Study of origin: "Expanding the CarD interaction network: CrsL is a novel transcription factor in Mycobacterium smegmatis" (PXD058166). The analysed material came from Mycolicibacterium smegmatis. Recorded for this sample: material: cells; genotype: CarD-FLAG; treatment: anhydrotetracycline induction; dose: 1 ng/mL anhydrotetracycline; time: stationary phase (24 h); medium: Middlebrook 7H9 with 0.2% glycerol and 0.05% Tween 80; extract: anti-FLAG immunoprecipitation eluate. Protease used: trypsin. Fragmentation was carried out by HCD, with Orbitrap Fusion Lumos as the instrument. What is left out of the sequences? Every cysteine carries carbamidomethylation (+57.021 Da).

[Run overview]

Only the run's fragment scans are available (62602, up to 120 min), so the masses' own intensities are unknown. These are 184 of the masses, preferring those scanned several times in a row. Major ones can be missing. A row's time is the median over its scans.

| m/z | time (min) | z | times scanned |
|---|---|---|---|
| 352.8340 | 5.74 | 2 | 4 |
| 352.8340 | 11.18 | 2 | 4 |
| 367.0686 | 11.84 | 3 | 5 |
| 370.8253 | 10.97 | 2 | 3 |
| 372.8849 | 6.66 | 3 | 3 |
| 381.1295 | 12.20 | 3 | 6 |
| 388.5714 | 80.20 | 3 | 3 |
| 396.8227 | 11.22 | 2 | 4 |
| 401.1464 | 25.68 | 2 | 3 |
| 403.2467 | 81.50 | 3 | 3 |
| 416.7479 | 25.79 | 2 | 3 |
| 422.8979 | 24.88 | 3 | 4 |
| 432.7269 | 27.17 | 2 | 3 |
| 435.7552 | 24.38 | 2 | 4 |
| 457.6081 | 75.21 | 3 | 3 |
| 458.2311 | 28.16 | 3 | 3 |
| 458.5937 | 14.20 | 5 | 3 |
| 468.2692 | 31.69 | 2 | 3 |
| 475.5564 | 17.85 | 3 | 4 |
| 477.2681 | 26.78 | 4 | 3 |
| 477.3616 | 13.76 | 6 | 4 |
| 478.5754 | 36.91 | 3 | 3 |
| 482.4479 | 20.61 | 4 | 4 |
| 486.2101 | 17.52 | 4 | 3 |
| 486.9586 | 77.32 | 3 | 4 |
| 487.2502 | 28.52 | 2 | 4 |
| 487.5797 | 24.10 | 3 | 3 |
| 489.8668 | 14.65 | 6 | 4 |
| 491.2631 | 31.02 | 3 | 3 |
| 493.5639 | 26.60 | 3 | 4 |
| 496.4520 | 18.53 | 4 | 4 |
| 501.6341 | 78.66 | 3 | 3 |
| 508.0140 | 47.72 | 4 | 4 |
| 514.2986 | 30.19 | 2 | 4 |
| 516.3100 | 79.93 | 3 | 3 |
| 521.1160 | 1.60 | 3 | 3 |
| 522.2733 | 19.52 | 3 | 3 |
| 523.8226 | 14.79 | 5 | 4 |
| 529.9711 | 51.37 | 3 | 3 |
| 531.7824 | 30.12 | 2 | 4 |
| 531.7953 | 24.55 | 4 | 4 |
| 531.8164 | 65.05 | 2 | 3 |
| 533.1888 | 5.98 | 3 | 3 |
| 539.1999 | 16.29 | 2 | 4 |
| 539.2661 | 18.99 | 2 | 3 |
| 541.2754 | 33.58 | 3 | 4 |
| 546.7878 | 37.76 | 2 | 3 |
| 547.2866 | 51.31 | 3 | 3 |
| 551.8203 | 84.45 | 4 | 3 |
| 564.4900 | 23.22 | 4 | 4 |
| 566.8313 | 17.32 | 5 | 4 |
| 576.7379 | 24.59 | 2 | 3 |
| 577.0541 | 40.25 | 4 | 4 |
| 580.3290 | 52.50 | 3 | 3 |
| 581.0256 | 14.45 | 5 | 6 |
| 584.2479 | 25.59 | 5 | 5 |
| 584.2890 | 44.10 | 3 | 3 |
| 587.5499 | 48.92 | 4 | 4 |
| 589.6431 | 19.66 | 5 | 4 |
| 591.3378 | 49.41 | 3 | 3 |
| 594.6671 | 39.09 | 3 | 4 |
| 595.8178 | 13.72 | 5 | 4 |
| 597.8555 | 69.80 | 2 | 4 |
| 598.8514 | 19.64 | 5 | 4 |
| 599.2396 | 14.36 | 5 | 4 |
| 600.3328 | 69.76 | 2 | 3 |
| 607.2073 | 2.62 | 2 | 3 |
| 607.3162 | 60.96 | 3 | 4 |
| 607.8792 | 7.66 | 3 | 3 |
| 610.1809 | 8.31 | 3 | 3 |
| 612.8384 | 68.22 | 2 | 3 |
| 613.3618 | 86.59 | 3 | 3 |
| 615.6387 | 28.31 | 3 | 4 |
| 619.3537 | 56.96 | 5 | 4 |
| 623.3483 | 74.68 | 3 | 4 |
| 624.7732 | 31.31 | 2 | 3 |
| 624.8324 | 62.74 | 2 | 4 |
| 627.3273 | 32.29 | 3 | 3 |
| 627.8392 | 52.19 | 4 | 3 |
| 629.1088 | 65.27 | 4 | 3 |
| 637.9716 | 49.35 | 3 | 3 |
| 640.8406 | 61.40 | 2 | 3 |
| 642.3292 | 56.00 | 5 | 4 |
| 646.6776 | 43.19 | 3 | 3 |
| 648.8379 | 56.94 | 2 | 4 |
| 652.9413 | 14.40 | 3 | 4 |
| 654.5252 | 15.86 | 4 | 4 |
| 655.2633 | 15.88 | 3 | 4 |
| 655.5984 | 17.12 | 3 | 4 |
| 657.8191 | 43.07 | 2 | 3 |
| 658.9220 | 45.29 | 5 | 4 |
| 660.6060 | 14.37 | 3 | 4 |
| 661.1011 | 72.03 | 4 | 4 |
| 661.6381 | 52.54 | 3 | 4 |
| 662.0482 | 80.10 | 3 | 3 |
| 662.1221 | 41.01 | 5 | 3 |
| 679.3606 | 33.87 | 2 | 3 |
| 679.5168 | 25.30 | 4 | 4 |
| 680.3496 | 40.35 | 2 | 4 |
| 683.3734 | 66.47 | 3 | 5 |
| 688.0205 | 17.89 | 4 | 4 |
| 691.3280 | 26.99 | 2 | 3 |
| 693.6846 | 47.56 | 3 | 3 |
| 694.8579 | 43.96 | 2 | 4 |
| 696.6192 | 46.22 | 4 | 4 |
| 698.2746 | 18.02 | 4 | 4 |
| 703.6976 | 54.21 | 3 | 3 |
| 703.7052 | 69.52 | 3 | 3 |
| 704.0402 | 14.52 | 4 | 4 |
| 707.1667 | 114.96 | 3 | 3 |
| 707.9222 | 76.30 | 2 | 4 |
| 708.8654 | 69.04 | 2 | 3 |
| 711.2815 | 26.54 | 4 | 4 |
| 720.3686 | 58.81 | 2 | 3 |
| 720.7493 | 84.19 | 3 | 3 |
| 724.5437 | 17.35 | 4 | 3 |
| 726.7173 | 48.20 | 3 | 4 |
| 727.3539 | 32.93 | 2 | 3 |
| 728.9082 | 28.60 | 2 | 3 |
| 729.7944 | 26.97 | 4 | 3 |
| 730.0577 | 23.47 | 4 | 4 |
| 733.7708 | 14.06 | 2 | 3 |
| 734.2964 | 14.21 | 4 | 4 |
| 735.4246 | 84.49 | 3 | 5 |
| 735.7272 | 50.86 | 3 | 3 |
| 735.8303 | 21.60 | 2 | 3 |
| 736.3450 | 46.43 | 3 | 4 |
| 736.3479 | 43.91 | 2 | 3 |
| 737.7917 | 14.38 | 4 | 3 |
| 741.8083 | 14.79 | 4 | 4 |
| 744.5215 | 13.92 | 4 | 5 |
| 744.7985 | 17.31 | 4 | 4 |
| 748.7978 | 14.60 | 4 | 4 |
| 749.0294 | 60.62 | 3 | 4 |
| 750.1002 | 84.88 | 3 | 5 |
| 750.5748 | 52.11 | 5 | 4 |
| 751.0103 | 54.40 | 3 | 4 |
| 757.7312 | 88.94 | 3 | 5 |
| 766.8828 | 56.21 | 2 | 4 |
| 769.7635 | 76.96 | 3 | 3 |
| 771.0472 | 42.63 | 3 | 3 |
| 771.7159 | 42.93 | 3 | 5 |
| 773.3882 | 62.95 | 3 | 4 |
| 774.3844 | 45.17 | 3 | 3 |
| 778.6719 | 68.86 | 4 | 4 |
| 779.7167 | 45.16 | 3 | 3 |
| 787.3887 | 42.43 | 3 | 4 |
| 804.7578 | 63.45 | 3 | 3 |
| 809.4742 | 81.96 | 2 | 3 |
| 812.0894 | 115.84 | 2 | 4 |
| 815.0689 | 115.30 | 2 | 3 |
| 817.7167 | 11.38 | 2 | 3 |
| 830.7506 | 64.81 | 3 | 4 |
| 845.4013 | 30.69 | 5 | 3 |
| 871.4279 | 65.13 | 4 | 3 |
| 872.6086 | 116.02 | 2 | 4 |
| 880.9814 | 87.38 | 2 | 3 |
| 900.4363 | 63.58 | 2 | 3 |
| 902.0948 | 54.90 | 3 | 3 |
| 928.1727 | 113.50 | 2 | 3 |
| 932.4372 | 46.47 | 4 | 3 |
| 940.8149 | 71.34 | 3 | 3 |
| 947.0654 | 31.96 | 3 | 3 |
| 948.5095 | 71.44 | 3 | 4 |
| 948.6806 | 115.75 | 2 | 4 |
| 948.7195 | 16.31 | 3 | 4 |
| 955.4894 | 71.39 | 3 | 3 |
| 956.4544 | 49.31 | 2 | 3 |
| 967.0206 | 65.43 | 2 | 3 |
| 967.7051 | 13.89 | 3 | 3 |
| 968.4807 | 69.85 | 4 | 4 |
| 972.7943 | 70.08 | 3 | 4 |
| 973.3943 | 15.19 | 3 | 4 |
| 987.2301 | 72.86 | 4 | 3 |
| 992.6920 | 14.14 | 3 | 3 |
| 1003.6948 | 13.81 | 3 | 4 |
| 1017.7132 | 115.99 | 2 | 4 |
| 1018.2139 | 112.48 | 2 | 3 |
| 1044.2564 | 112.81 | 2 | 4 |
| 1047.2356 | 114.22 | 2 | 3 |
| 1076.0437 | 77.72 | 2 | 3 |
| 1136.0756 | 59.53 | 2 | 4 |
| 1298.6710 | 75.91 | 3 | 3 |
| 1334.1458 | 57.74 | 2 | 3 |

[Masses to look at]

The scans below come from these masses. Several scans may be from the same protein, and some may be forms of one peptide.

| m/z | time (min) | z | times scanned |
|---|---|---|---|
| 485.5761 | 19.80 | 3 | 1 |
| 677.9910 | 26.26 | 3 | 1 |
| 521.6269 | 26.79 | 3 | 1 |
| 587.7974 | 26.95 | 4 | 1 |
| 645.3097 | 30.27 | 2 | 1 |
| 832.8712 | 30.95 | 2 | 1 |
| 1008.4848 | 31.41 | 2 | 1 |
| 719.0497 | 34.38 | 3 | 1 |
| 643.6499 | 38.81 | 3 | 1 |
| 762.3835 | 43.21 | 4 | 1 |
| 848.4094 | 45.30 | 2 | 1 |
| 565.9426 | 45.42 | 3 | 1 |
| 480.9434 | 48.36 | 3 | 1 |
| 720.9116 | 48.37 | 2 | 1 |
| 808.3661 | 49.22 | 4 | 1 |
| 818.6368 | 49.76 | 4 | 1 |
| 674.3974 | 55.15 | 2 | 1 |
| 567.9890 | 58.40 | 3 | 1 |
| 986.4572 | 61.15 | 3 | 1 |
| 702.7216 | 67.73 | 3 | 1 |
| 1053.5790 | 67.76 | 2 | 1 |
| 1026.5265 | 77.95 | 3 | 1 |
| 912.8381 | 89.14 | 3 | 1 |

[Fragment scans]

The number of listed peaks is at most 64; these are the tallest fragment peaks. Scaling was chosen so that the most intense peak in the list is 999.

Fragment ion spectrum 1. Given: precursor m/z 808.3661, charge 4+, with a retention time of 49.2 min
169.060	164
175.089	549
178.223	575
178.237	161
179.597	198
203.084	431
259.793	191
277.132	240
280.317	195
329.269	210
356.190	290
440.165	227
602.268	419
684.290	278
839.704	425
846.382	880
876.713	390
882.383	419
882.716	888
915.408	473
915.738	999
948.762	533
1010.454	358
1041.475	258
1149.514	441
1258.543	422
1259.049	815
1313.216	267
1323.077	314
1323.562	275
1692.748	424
Explained peaks: y(9)^2 = 602.268; y(13)^2 = 846.382; y(16)^2 = 1041.475; y(18)^2 = 1149.514; y(20)^2 = 1258.543; y(21)^2 = 1323.077; y(21)^3 = 882.383; y(22)^3 = 915.408; b(2) = 203.084; a(2) = 175.089; internal AGQV = 356.190; y(21)^3+i = 882.716; y(22)^3+i = 915.738; y(20)^2+i = 1259.049
Proposed sequence: MAGQVVESMTDDFKPDLYHDDYQEQLR (0.90)
From: Non-homologous end joining protein Ku (ku, A0R3S7)

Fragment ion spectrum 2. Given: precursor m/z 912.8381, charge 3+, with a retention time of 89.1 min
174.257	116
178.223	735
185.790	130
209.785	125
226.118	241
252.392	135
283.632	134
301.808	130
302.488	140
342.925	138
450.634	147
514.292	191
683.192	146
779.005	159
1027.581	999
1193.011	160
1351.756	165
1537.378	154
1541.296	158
Explained peaks: y(11)^2 = 514.292; y(15) = 1351.756; b(10) = 1027.581; internal PAG = 226.118
Proposed sequence: LDGLDSLLSIVQMPAGVPVATVSIGGAR (0.60)
From: N5-carboxyaminoimidazole ribonucleotide mutase (purE, I7G6I4), if the peptide is right

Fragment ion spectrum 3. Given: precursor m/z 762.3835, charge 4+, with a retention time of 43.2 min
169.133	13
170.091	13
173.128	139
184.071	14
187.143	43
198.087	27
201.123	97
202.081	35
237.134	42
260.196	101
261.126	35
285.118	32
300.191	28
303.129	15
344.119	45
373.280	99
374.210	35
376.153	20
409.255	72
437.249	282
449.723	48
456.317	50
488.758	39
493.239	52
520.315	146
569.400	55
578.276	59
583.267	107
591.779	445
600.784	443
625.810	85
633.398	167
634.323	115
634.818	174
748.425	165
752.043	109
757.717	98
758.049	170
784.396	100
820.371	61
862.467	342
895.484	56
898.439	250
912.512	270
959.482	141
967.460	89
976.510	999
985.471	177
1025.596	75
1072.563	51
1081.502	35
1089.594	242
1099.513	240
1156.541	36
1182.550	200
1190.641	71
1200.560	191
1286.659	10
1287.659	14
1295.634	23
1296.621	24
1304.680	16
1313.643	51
Explained peaks: nothing assigned
Proposed sequence: unassigned

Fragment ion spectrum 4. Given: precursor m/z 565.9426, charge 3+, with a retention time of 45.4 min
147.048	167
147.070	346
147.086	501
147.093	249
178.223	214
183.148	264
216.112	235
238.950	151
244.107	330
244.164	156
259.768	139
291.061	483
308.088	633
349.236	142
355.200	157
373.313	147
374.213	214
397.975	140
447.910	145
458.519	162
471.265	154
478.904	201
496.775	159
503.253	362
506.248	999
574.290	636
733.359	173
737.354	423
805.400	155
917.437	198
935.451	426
Explained peaks: y(3) = 374.213; y(4) = 503.253; y(5) = 574.290; y(6) = 737.354; y(8) = 935.451; b(2) = 244.107; y(8)-H2O = 917.437; a(2) = 216.112
Proposed sequence: GWPIGSYPTYAEAQR (0.90)
From: Transmembrane protein (MSMEI_4935, I7GEP4)

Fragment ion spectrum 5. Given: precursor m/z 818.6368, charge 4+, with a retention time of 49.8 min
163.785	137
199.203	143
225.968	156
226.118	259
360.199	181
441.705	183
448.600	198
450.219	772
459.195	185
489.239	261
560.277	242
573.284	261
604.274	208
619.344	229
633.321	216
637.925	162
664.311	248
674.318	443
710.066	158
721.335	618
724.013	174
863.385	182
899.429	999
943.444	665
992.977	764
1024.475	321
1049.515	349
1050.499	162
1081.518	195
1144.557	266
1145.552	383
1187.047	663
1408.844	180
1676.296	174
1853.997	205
Explained peaks: y(3) = 360.199; y(4) = 489.239; y(5) = 560.277; y(6) = 674.318; y(8) = 899.429; y(8)^2 = 450.219; y(18)^2 = 1024.475; b(17)^2 = 943.444; b(18)^2 = 992.977; b(19)^2 = 1049.515; b(21)^2 = 1187.047; y(8)-NH3^2 = 441.705; b(11)-NH3^2 = 604.274; internal PQ = 226.118
Proposed sequence: GTRDFSSTMQLVAGRYDVLCDPQNAEQGR (0.90)
From: Transmembrane protein (MSMEI_4935, I7GEP4)

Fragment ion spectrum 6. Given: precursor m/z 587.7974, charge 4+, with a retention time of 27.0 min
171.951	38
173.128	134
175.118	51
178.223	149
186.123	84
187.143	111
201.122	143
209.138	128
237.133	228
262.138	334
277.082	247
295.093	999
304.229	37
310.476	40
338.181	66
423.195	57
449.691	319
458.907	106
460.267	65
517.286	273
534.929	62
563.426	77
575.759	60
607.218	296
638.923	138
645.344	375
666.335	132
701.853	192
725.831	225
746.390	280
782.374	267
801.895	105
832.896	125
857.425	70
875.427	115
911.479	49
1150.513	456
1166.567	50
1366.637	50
Explained peaks: y(1) = 175.118; y(3) = 460.267; y(4) = 517.286; y(6) = 645.344; y(7) = 746.390; y(8) = 875.427; b(2) = 237.133; b(4) = 423.195; b(13)^2 = 666.335; b(14)^2 = 701.853; b(16)^2 = 801.895; b(16)^3 = 534.929; y(8)-H2O = 857.425; a(2) = 209.138
Proposed sequence: HVADTLEKHTGAAAAETGAGWVR (0.90)
From: Conserved hypothetical hydrolase (MSMEI_0778, I7FED7)

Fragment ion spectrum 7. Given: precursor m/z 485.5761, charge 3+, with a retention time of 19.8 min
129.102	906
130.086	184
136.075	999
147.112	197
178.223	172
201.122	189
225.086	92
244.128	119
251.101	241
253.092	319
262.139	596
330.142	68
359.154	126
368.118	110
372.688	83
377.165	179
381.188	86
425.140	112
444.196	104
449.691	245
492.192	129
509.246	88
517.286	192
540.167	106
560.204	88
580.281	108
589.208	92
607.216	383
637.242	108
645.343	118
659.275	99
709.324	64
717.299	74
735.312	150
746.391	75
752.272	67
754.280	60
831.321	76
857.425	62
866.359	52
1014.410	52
Compared with scan 6, this peptide measures about 893.45 Da lighter. Shared peaks include that scan's y(4), y(6) and y(7).
Explained peaks: y(4) = 517.286; y(6) = 645.343; y(7) = 746.391; b(6) = 509.246; b(7) = 580.281; b(8) = 709.324; y(8)-H2O = 857.425
Proposed sequence: HTGAAAAETGAGWVR (0.90)
From: Conserved hypothetical hydrolase (MSMEI_0778, I7FED7)

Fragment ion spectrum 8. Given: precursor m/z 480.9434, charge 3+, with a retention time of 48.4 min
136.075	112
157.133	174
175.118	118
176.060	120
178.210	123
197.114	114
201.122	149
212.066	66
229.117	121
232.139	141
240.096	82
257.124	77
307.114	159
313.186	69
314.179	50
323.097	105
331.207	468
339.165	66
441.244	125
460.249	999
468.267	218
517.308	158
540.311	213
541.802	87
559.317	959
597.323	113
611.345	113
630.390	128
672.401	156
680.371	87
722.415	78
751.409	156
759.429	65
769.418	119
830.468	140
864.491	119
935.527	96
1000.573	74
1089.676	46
Explained peaks: y(1) = 175.118; y(2) = 232.139; y(3) = 331.207; y(4) = 460.249; y(5) = 559.317; y(6) = 672.401; y(7) = 759.429; y(8) = 830.468; y(10) = 1000.573; b(3) = 313.186; b(4) = 441.244; b(5) = 540.311; b(6) = 611.345; b(8) = 769.418; y(3)-NH3 = 314.179; b(8)-H2O = 751.409; b(9)-H2O = 864.491; a(2) = 157.133; internal SL = 201.122; internal VE = 229.117; internal QQ = 257.124
Proposed sequence: ALQQVAASLVEVGR (0.99)
From: Conserved hypothetical hydrolase (MSMEI_0778, I7FED7)

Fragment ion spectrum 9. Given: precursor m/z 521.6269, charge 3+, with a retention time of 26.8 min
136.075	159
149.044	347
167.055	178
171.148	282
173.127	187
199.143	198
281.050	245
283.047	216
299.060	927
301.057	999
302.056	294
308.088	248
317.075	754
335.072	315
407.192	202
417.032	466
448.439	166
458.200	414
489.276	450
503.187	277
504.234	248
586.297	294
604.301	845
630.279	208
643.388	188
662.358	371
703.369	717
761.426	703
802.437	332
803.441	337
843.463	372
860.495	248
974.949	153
Explained peaks: y(4) = 489.276; y(5) = 604.301; y(6) = 703.369; y(7) = 802.437; b(7) = 662.358; b(8) = 761.426; b(9) = 860.495; y(7)+i = 803.441
Proposed sequence: LGHPGTVVVVDNVTR (0.90)
From: O-methyltransferase (MSMEI_0217, I7FCR3)

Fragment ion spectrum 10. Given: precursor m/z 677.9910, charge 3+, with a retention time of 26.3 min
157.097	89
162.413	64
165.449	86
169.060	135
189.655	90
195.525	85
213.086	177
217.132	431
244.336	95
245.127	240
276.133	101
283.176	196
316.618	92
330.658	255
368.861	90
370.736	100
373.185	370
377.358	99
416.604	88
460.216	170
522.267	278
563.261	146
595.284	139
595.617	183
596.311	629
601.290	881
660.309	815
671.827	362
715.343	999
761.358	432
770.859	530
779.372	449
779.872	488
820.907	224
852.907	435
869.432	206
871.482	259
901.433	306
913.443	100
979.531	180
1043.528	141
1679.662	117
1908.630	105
Explained peaks: y(5) = 563.261; y(6) = 660.309; y(6)^2 = 330.658; y(7) = 761.358; y(10) = 1043.528; y(10)^2 = 522.267; y(13)^2 = 671.827; y(14)^2 = 715.343; y(15)^2 = 779.372; y(16)^2 = 852.907; y(17)^2 = 901.433; y(17)^3 = 601.290; y(6)-CH4SO = 596.311; y(10)-CH4SO = 979.531; y(15)-NH3^2 = 770.859; y(16)-CH4SO^2 = 820.907; y(17)-CH4SO^2 = 869.432; b(2)-H2O = 213.086; internal PF-CO = 217.132; internal PF = 245.127; internal FQ = 276.133; internal PGK = 283.176; internal PFQ = 373.185; internal SPFQ = 460.216; y(15)^2+i = 779.872
Proposed sequence: (ac)-TSPFQSGQNPGKTPGSPM(ox)R (0.99)
From: Transmembrane protein (MSMEI_4935, I7GEP4)

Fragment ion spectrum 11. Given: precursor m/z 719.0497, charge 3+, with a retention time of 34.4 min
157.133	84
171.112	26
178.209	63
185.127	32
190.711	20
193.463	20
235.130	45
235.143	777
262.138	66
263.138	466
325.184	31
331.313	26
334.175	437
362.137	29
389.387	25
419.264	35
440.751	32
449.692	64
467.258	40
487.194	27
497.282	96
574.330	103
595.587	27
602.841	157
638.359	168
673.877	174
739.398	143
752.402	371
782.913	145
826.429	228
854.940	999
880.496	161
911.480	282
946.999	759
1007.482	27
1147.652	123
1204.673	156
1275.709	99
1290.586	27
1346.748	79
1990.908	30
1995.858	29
Explained peaks: y(5) = 497.282; y(8) = 752.402; y(9) = 880.496; y(9)^2 = 440.751; y(12) = 1147.652; y(12)^2 = 574.330; y(13) = 1204.673; y(13)^2 = 602.841; y(14) = 1275.709; y(14)^2 = 638.359; y(15) = 1346.748; y(15)^2 = 673.877; y(16)^2 = 739.398; y(17)^2 = 782.913; y(18)^2 = 826.429; y(19)^2 = 854.940; y(20)^2 = 911.480; y(21)^2 = 946.999; b(2) = 263.138; b(3) = 334.175; a(2) = 235.143; internal AL-CO = 157.133; internal VA = 171.112; internal AL = 185.127; internal GPGI = 325.184
Proposed sequence: YVALGSSMAAGPGIKPSAPGAPR (0.99)
From: Conserved hypothetical hydrolase (MSMEI_0778, I7FED7)

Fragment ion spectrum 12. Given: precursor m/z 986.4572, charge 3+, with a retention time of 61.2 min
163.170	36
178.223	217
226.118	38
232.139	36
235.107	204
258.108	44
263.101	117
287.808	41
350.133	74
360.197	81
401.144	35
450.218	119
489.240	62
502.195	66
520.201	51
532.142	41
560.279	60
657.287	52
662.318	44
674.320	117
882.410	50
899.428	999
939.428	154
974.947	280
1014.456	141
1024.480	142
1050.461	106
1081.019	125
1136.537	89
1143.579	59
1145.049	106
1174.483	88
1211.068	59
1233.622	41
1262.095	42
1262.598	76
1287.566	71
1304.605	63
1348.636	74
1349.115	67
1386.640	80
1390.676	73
Compared with scan 5, the neutral mass is about 314.17 Da lighter. The peaks in common include scan 5's y(3), y(4), y(5), y(6), y(8), y(8)^2 and y(18)^2.
Explained peaks: y(2) = 232.139; y(3) = 360.197; y(4) = 489.240; y(5) = 560.279; y(6) = 674.320; y(8) = 899.428; y(8)^2 = 450.218; y(9) = 1014.456; y(10) = 1174.483; y(11) = 1287.566; y(12) = 1386.640; y(16)^2 = 939.428; y(17)^2 = 974.947; y(18)^2 = 1024.480; y(19)^2 = 1081.019; y(20)^2 = 1145.049; y(23)^2 = 1304.605; b(2) = 263.101; b(3) = 350.133; y(6)-NH3 = 657.287; y(8)-NH3 = 882.410; y(20)-NH3^2 = 1136.537; b(5)-H2O = 520.201; a(2) = 235.107; internal PQ = 226.118; internal EQ = 258.108
Proposed sequence: DFSSTMQLVAGRYDVLCDPQNAEQGR (0.99)
From: Transmembrane protein (MSMEI_4935, I7GEP4)

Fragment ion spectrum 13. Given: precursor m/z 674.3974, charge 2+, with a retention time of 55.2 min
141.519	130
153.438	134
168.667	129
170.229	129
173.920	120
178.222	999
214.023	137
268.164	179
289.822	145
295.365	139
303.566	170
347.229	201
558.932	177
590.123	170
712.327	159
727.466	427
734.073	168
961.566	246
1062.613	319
Explained peaks: y(3) = 347.229; y(7) = 727.466; y(9) = 961.566; y(10) = 1062.613; b(3)-H2O = 268.164
Proposed sequence: ATITSFGPILLSK (0.90)
From: ATP/GTP-binding site motif A (MSMEI_4606, I7G5W6)

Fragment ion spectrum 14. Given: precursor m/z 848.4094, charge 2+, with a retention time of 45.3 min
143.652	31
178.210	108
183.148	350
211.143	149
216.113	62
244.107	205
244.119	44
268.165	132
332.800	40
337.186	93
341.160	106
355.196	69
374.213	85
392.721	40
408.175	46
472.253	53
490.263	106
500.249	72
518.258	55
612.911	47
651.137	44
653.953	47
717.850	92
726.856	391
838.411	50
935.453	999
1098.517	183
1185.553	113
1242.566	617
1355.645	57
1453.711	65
Same neutral mass as scan 4, at another charge and at about the same time. The peaks in common include scan 4's b(2), y(3) and y(8).
Explained peaks: y(3) = 374.213; y(8) = 935.453; y(9) = 1098.517; y(10) = 1185.553; y(11) = 1242.566; y(12) = 1355.645; y(13)^2 = 726.856; b(2) = 244.107; b(3) = 341.160; y(13)-H2O^2 = 717.850; a(2) = 216.113; internal PI-CO = 183.148; internal PI = 211.143; internal PIG = 268.165; internal PIGS = 355.196; internal PIGSY = 518.258
Proposed sequence: GWPIGSYPTYAEAQR (0.99)
From: Transmembrane protein (MSMEI_4935, I7GEP4)

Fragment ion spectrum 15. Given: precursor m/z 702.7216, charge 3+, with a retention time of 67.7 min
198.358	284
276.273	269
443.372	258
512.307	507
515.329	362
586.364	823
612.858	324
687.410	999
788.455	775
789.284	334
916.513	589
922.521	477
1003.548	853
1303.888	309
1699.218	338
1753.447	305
Explained peaks: y(4) = 515.329; y(5) = 586.364; y(6) = 687.410; y(7) = 788.455; y(9) = 916.513; y(10) = 1003.548; b(5) = 512.307; b(9)-H2O = 922.521
Proposed sequence: LGLDLIDVTYSGATTAQVLR (0.90)
From: Conserved hypothetical hydrolase (MSMEI_0778, I7FED7)

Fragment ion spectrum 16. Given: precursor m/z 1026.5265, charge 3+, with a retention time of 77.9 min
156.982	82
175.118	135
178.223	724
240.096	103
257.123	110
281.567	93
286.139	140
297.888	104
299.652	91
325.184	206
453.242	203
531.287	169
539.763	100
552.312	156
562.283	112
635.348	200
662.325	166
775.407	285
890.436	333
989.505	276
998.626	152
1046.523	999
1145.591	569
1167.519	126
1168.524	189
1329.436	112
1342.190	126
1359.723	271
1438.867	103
Explained peaks: y(1) = 175.118; y(4) = 531.287; y(5) = 662.325; y(6) = 775.407; y(7) = 890.436; y(8) = 989.505; y(9) = 1046.523; y(10) = 1145.591; y(12) = 1359.723; b(3) = 286.139; b(5) = 562.283; b(10) = 1167.519; internal QQ = 257.123; internal PVQ = 325.184; internal PVQQ = 453.242; internal PVQQV = 552.312
Proposed sequence: AVDYLSDQQFPVQQVTIVGVDLMQVER (0.90)
From: Transmembrane protein (MSMEI_4935, I7GEP4)

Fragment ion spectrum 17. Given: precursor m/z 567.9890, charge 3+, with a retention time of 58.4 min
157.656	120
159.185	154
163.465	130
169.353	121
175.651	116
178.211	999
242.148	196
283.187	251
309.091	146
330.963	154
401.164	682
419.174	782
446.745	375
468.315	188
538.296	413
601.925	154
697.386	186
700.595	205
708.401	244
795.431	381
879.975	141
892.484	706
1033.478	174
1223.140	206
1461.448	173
Explained peaks: y(4) = 538.296; y(6) = 708.401; y(7) = 795.431; y(8) = 892.484; y(8)^2 = 446.745; b(3) = 242.148; b(5) = 468.315; b(7) = 697.386
Proposed sequence: VAAILNDLPSAVYISR (0.90)
From: Glutamine ABC transporter, glutamine-binding periplasmic protein (MSMEI_6417, I7FV77)

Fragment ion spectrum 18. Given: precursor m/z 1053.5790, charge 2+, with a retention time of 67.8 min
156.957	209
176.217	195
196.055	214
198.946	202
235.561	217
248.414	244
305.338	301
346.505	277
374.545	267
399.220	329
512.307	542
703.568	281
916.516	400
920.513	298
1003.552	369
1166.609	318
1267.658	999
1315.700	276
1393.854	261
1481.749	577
The same neutral mass as scan 15, in a different charge state and at about the same time. Shared peaks include that scan's b(5), y(9) and y(10).
Explained peaks: y(9) = 916.516; y(10) = 1003.552; y(11) = 1166.609; y(12) = 1267.658; y(14) = 1481.749; b(4) = 399.220; b(5) = 512.307
Proposed sequence: LGLDLIDVTYSGATTAQVLR (0.90)
From: Conserved hypothetical hydrolase (MSMEI_0778, I7FED7)

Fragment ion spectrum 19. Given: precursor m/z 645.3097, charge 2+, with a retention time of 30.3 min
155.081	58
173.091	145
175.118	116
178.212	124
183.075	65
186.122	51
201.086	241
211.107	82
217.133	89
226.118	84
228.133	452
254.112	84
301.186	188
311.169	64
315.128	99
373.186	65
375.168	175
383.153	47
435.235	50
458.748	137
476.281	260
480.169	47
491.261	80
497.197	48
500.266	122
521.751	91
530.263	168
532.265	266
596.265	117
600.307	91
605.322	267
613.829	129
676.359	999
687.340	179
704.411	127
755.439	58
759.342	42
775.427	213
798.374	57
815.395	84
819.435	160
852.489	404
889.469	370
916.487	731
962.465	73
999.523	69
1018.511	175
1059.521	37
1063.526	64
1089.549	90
Explained peaks: y(3) = 301.186; y(6) = 600.307; y(7) = 687.340; y(8) = 815.395; y(9) = 962.465; y(10) = 1059.521; y(10)^2 = 530.263; y(2)-H2O = 186.122; y(8)-NH3 = 798.374; y(10)-NH3^2 = 521.751
Proposed sequence: (ac)-TSPFQSGQNPGK (0.90)
From: Transmembrane protein (MSMEI_4935, I7GEP4)
Looks chimeric with: EAAENVAESLTR [z=2] - y(1) = 175.118; b(2) = 201.086; y(4) = 476.281; y(5) = 605.322; y(6) = 676.359; y(7) = 775.427; y(8) = 889.469; y(9) = 1018.511; y(10) = 1089.549

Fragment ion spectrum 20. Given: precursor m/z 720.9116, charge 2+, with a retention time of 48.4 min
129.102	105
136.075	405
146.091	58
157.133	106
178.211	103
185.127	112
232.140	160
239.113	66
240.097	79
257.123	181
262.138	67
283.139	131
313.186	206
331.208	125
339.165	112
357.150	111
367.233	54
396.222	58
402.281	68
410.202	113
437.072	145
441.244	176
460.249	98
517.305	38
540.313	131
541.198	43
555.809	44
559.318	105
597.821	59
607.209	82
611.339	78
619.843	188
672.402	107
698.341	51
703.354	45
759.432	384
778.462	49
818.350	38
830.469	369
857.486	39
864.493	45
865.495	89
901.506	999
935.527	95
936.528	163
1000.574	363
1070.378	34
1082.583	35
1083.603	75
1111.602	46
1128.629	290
Same neutral mass as scan 8, at another charge and at about the same time. Shared peaks include that scan's y(2), y(3), y(4), y(5), y(6), y(7), y(8) and y(10).
Explained peaks: y(2) = 232.140; y(3) = 331.208; y(4) = 460.249; y(5) = 559.318; y(6) = 672.402; y(7) = 759.432; y(8) = 830.469; y(9) = 901.506; y(10) = 1000.574; y(11) = 1128.629; b(2) = 185.127; b(3) = 313.186; b(4) = 441.244; b(5) = 540.313; y(11)-NH3 = 1111.602; y(11)-H2O^2 = 555.809; y(12)-H2O^2 = 619.843; b(9)-H2O = 864.493; a(2) = 157.133; internal QQ = 257.123
Proposed sequence: ALQQVAASLVEVGR (0.99)
From: Conserved hypothetical hydrolase (MSMEI_0778, I7FED7)

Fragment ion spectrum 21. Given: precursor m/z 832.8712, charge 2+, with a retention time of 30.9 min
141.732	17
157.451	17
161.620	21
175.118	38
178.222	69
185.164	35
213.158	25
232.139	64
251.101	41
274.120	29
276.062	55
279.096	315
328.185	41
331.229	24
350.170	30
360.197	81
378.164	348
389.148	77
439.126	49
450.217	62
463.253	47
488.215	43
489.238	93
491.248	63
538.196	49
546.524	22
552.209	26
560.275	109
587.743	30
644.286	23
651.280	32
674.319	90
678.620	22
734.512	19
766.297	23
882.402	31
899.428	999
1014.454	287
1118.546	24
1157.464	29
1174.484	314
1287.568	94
Against scan 12, the neutral mass is about 1292.62 Da lighter. The peaks in common include that scan's y(4), y(5), y(6), y(8), y(8)^2, y(9), y(10) and y(11).
Explained peaks: y(1) = 175.118; y(2) = 232.139; y(3) = 360.197; y(4) = 489.238; y(5) = 560.275; y(6) = 674.319; y(8) = 899.428; y(8)^2 = 450.217; y(9) = 1014.454; y(10) = 1174.484; y(10)^2 = 587.743; y(11) = 1287.568; y(11)^2 = 644.286; b(2) = 279.096; b(3) = 378.164; b(4) = 491.248; b(5) = 651.280; b(6) = 766.297; y(8)-NH3 = 882.402; y(10)-NH3 = 1157.464; a(2) = 251.101; a(3) = 350.170; a(4) = 463.253; internal VL-CO = 185.164; internal VL = 213.158; internal LC = 274.120; internal CD = 276.062; internal DVL = 328.185; internal LCD = 389.148; internal DVLC = 488.215
Proposed sequence: YDVLCDPQNAEQGR (0.99)
From: Transmembrane protein (MSMEI_4935, I7GEP4)

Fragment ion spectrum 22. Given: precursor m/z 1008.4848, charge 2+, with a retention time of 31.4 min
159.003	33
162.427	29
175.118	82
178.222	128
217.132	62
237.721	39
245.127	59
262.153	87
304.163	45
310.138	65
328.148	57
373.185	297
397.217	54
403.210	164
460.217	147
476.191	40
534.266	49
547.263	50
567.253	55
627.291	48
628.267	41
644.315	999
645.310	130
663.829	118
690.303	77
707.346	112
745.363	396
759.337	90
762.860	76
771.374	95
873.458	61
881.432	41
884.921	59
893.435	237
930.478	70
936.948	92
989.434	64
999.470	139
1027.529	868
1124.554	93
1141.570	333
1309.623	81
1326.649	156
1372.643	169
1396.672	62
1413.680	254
Against scan 10, the neutral mass is about 16.00 Da lighter. Moved by the same mass, divided by the ion's charge: scan 10's y(5) to 547.263, y(6) to 644.315, y(7) to 745.363, y(10) to 1027.529, y(13)^2 to 663.829.
Explained peaks: y(1) = 175.118; y(3) = 403.210; y(5) = 547.263; y(6) = 644.315; y(7) = 745.363; y(8) = 873.458; y(9) = 930.478; y(10) = 1027.529; y(11) = 1141.570; y(13) = 1326.649; y(13)^2 = 663.829; y(14) = 1413.680; y(14)^2 = 707.346; y(15)^2 = 771.374; y(17)^2 = 893.435; y(18)^2 = 936.948; b(3) = 328.148; b(6) = 690.303; b(9) = 989.434; b(13) = 1372.643; y(6)-NH3 = 627.291; y(11)-NH3 = 1124.554; y(13)-NH3 = 1309.623; y(15)-NH3^2 = 762.860; y(17)-NH3^2 = 884.921; b(3)-H2O = 310.138; precursor-H2O^2 = 999.470; internal PF-CO = 217.132; internal PF = 245.127; internal PFQ = 373.185; internal NPGK = 397.217; internal SPFQ = 460.217
Proposed sequence: (ac)-TSPFQSGQNPGKTPGSPMR (0.99)
From: Transmembrane protein (MSMEI_4935, I7GEP4)

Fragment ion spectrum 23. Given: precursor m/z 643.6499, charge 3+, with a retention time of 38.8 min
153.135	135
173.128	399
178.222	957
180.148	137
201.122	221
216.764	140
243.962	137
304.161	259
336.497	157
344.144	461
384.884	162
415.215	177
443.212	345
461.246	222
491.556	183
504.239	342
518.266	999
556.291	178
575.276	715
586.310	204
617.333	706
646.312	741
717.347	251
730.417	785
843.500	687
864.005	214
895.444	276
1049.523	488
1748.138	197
Explained peaks: y(2) = 304.161; y(4) = 504.239; y(5) = 575.276; y(6) = 646.312; y(7) = 717.347; b(2) = 201.122; b(8) = 895.444; b(10) = 1049.523; a(2) = 173.128
Proposed sequence: SLLSEHLDPGYAAAAEER (0.90)
From: Membrane associated protein (MSMEI_3565, I7FMT6)
Looks chimeric with: IDDVILVGGQTR [z=2] - b(3) = 344.144; b(4) = 443.212; y(4) = 461.246; y(5) = 518.266; b(5) = 556.291; y(6) = 617.333; y(7) = 730.417; y(8) = 843.500

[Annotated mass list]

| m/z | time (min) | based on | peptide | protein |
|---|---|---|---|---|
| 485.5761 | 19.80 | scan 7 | HTGAAAAETGAGWVR | Conserved hypothetical hydrolase (I7FED7) |
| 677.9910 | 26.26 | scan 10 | (ac)-TSPFQSGQNPGKTPGSPM(ox)R | Transmembrane protein (I7GEP4) |
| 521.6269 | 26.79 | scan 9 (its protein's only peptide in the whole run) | LGHPGTVVVVDNVTR | O-methyltransferase (I7FCR3) (rests on one peptide) |
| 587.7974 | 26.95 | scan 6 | HVADTLEKHTGAAAAETGAGWVR | Conserved hypothetical hydrolase (I7FED7) |
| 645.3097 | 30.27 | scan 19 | (ac)-TSPFQSGQNPGK | Transmembrane protein (I7GEP4) |
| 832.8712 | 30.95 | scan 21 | YDVLCDPQNAEQGR | Transmembrane protein (I7GEP4) |
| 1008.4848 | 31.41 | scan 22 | (ac)-TSPFQSGQNPGKTPGSPMR | Transmembrane protein (I7GEP4) |
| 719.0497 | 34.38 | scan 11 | YVALGSSMAAGPGIKPSAPGAPR | Conserved hypothetical hydrolase (I7FED7) |
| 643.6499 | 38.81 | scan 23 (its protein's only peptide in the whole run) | SLLSEHLDPGYAAAAEER | Membrane associated protein (I7FMT6) (rests on one peptide) |
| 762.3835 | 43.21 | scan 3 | not assigned | - |
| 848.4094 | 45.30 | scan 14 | GWPIGSYPTYAEAQR | Transmembrane protein (I7GEP4) |
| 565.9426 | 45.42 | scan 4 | GWPIGSYPTYAEAQR | Transmembrane protein (I7GEP4) |
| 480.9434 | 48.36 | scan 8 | ALQQVAASLVEVGR | Conserved hypothetical hydrolase (I7FED7) |
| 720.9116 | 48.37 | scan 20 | ALQQVAASLVEVGR | Conserved hypothetical hydrolase (I7FED7) |
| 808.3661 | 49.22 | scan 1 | MAGQVVESMTDDFKPDLYHDDYQEQLR | ku |
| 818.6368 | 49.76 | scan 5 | GTRDFSSTMQLVAGRYDVLCDPQNAEQGR | Transmembrane protein (I7GEP4) |
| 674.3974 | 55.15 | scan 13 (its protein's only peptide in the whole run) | ATITSFGPILLSK | ATP/GTP-binding site motif A (I7G5W6) (rests on one peptide) |
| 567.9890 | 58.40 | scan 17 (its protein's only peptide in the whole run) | VAAILNDLPSAVYISR | Glutamine ABC transporter, glutamine-binding periplasmic protein (I7FV77) (rests on one peptide) |
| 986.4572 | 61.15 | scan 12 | DFSSTMQLVAGRYDVLCDPQNAEQGR | Transmembrane protein (I7GEP4) |
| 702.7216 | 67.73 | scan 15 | LGLDLIDVTYSGATTAQVLR | Conserved hypothetical hydrolase (I7FED7) |
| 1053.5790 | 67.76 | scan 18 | LGLDLIDVTYSGATTAQVLR | Conserved hypothetical hydrolase (I7FED7) |
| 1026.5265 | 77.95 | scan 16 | AVDYLSDQQFPVQQVTIVGVDLMQVER | Transmembrane protein (I7GEP4) |
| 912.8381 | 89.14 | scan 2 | LDGLDSLLSIVQMPAGVPVATVSIGGAR (uncertain) | purE, if the peptide is right |

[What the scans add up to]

- Scans 4, 5, 10, 12, 14, 16, 19, 21 and 22: 7 peptides of Transmembrane protein (MSMEI_4935, I7GEP4). These scans cover residues 2-20, 29-70 and 134-162 of its 170 residues.
- Scans 6, 7, 8, 11, 15, 18 and 20: 5 peptides of Conserved hypothetical hydrolase (MSMEI_0778, I7FED7). These scans cover residues 8-30, 47-66, 132-145 and 185-207 of its 257 residues.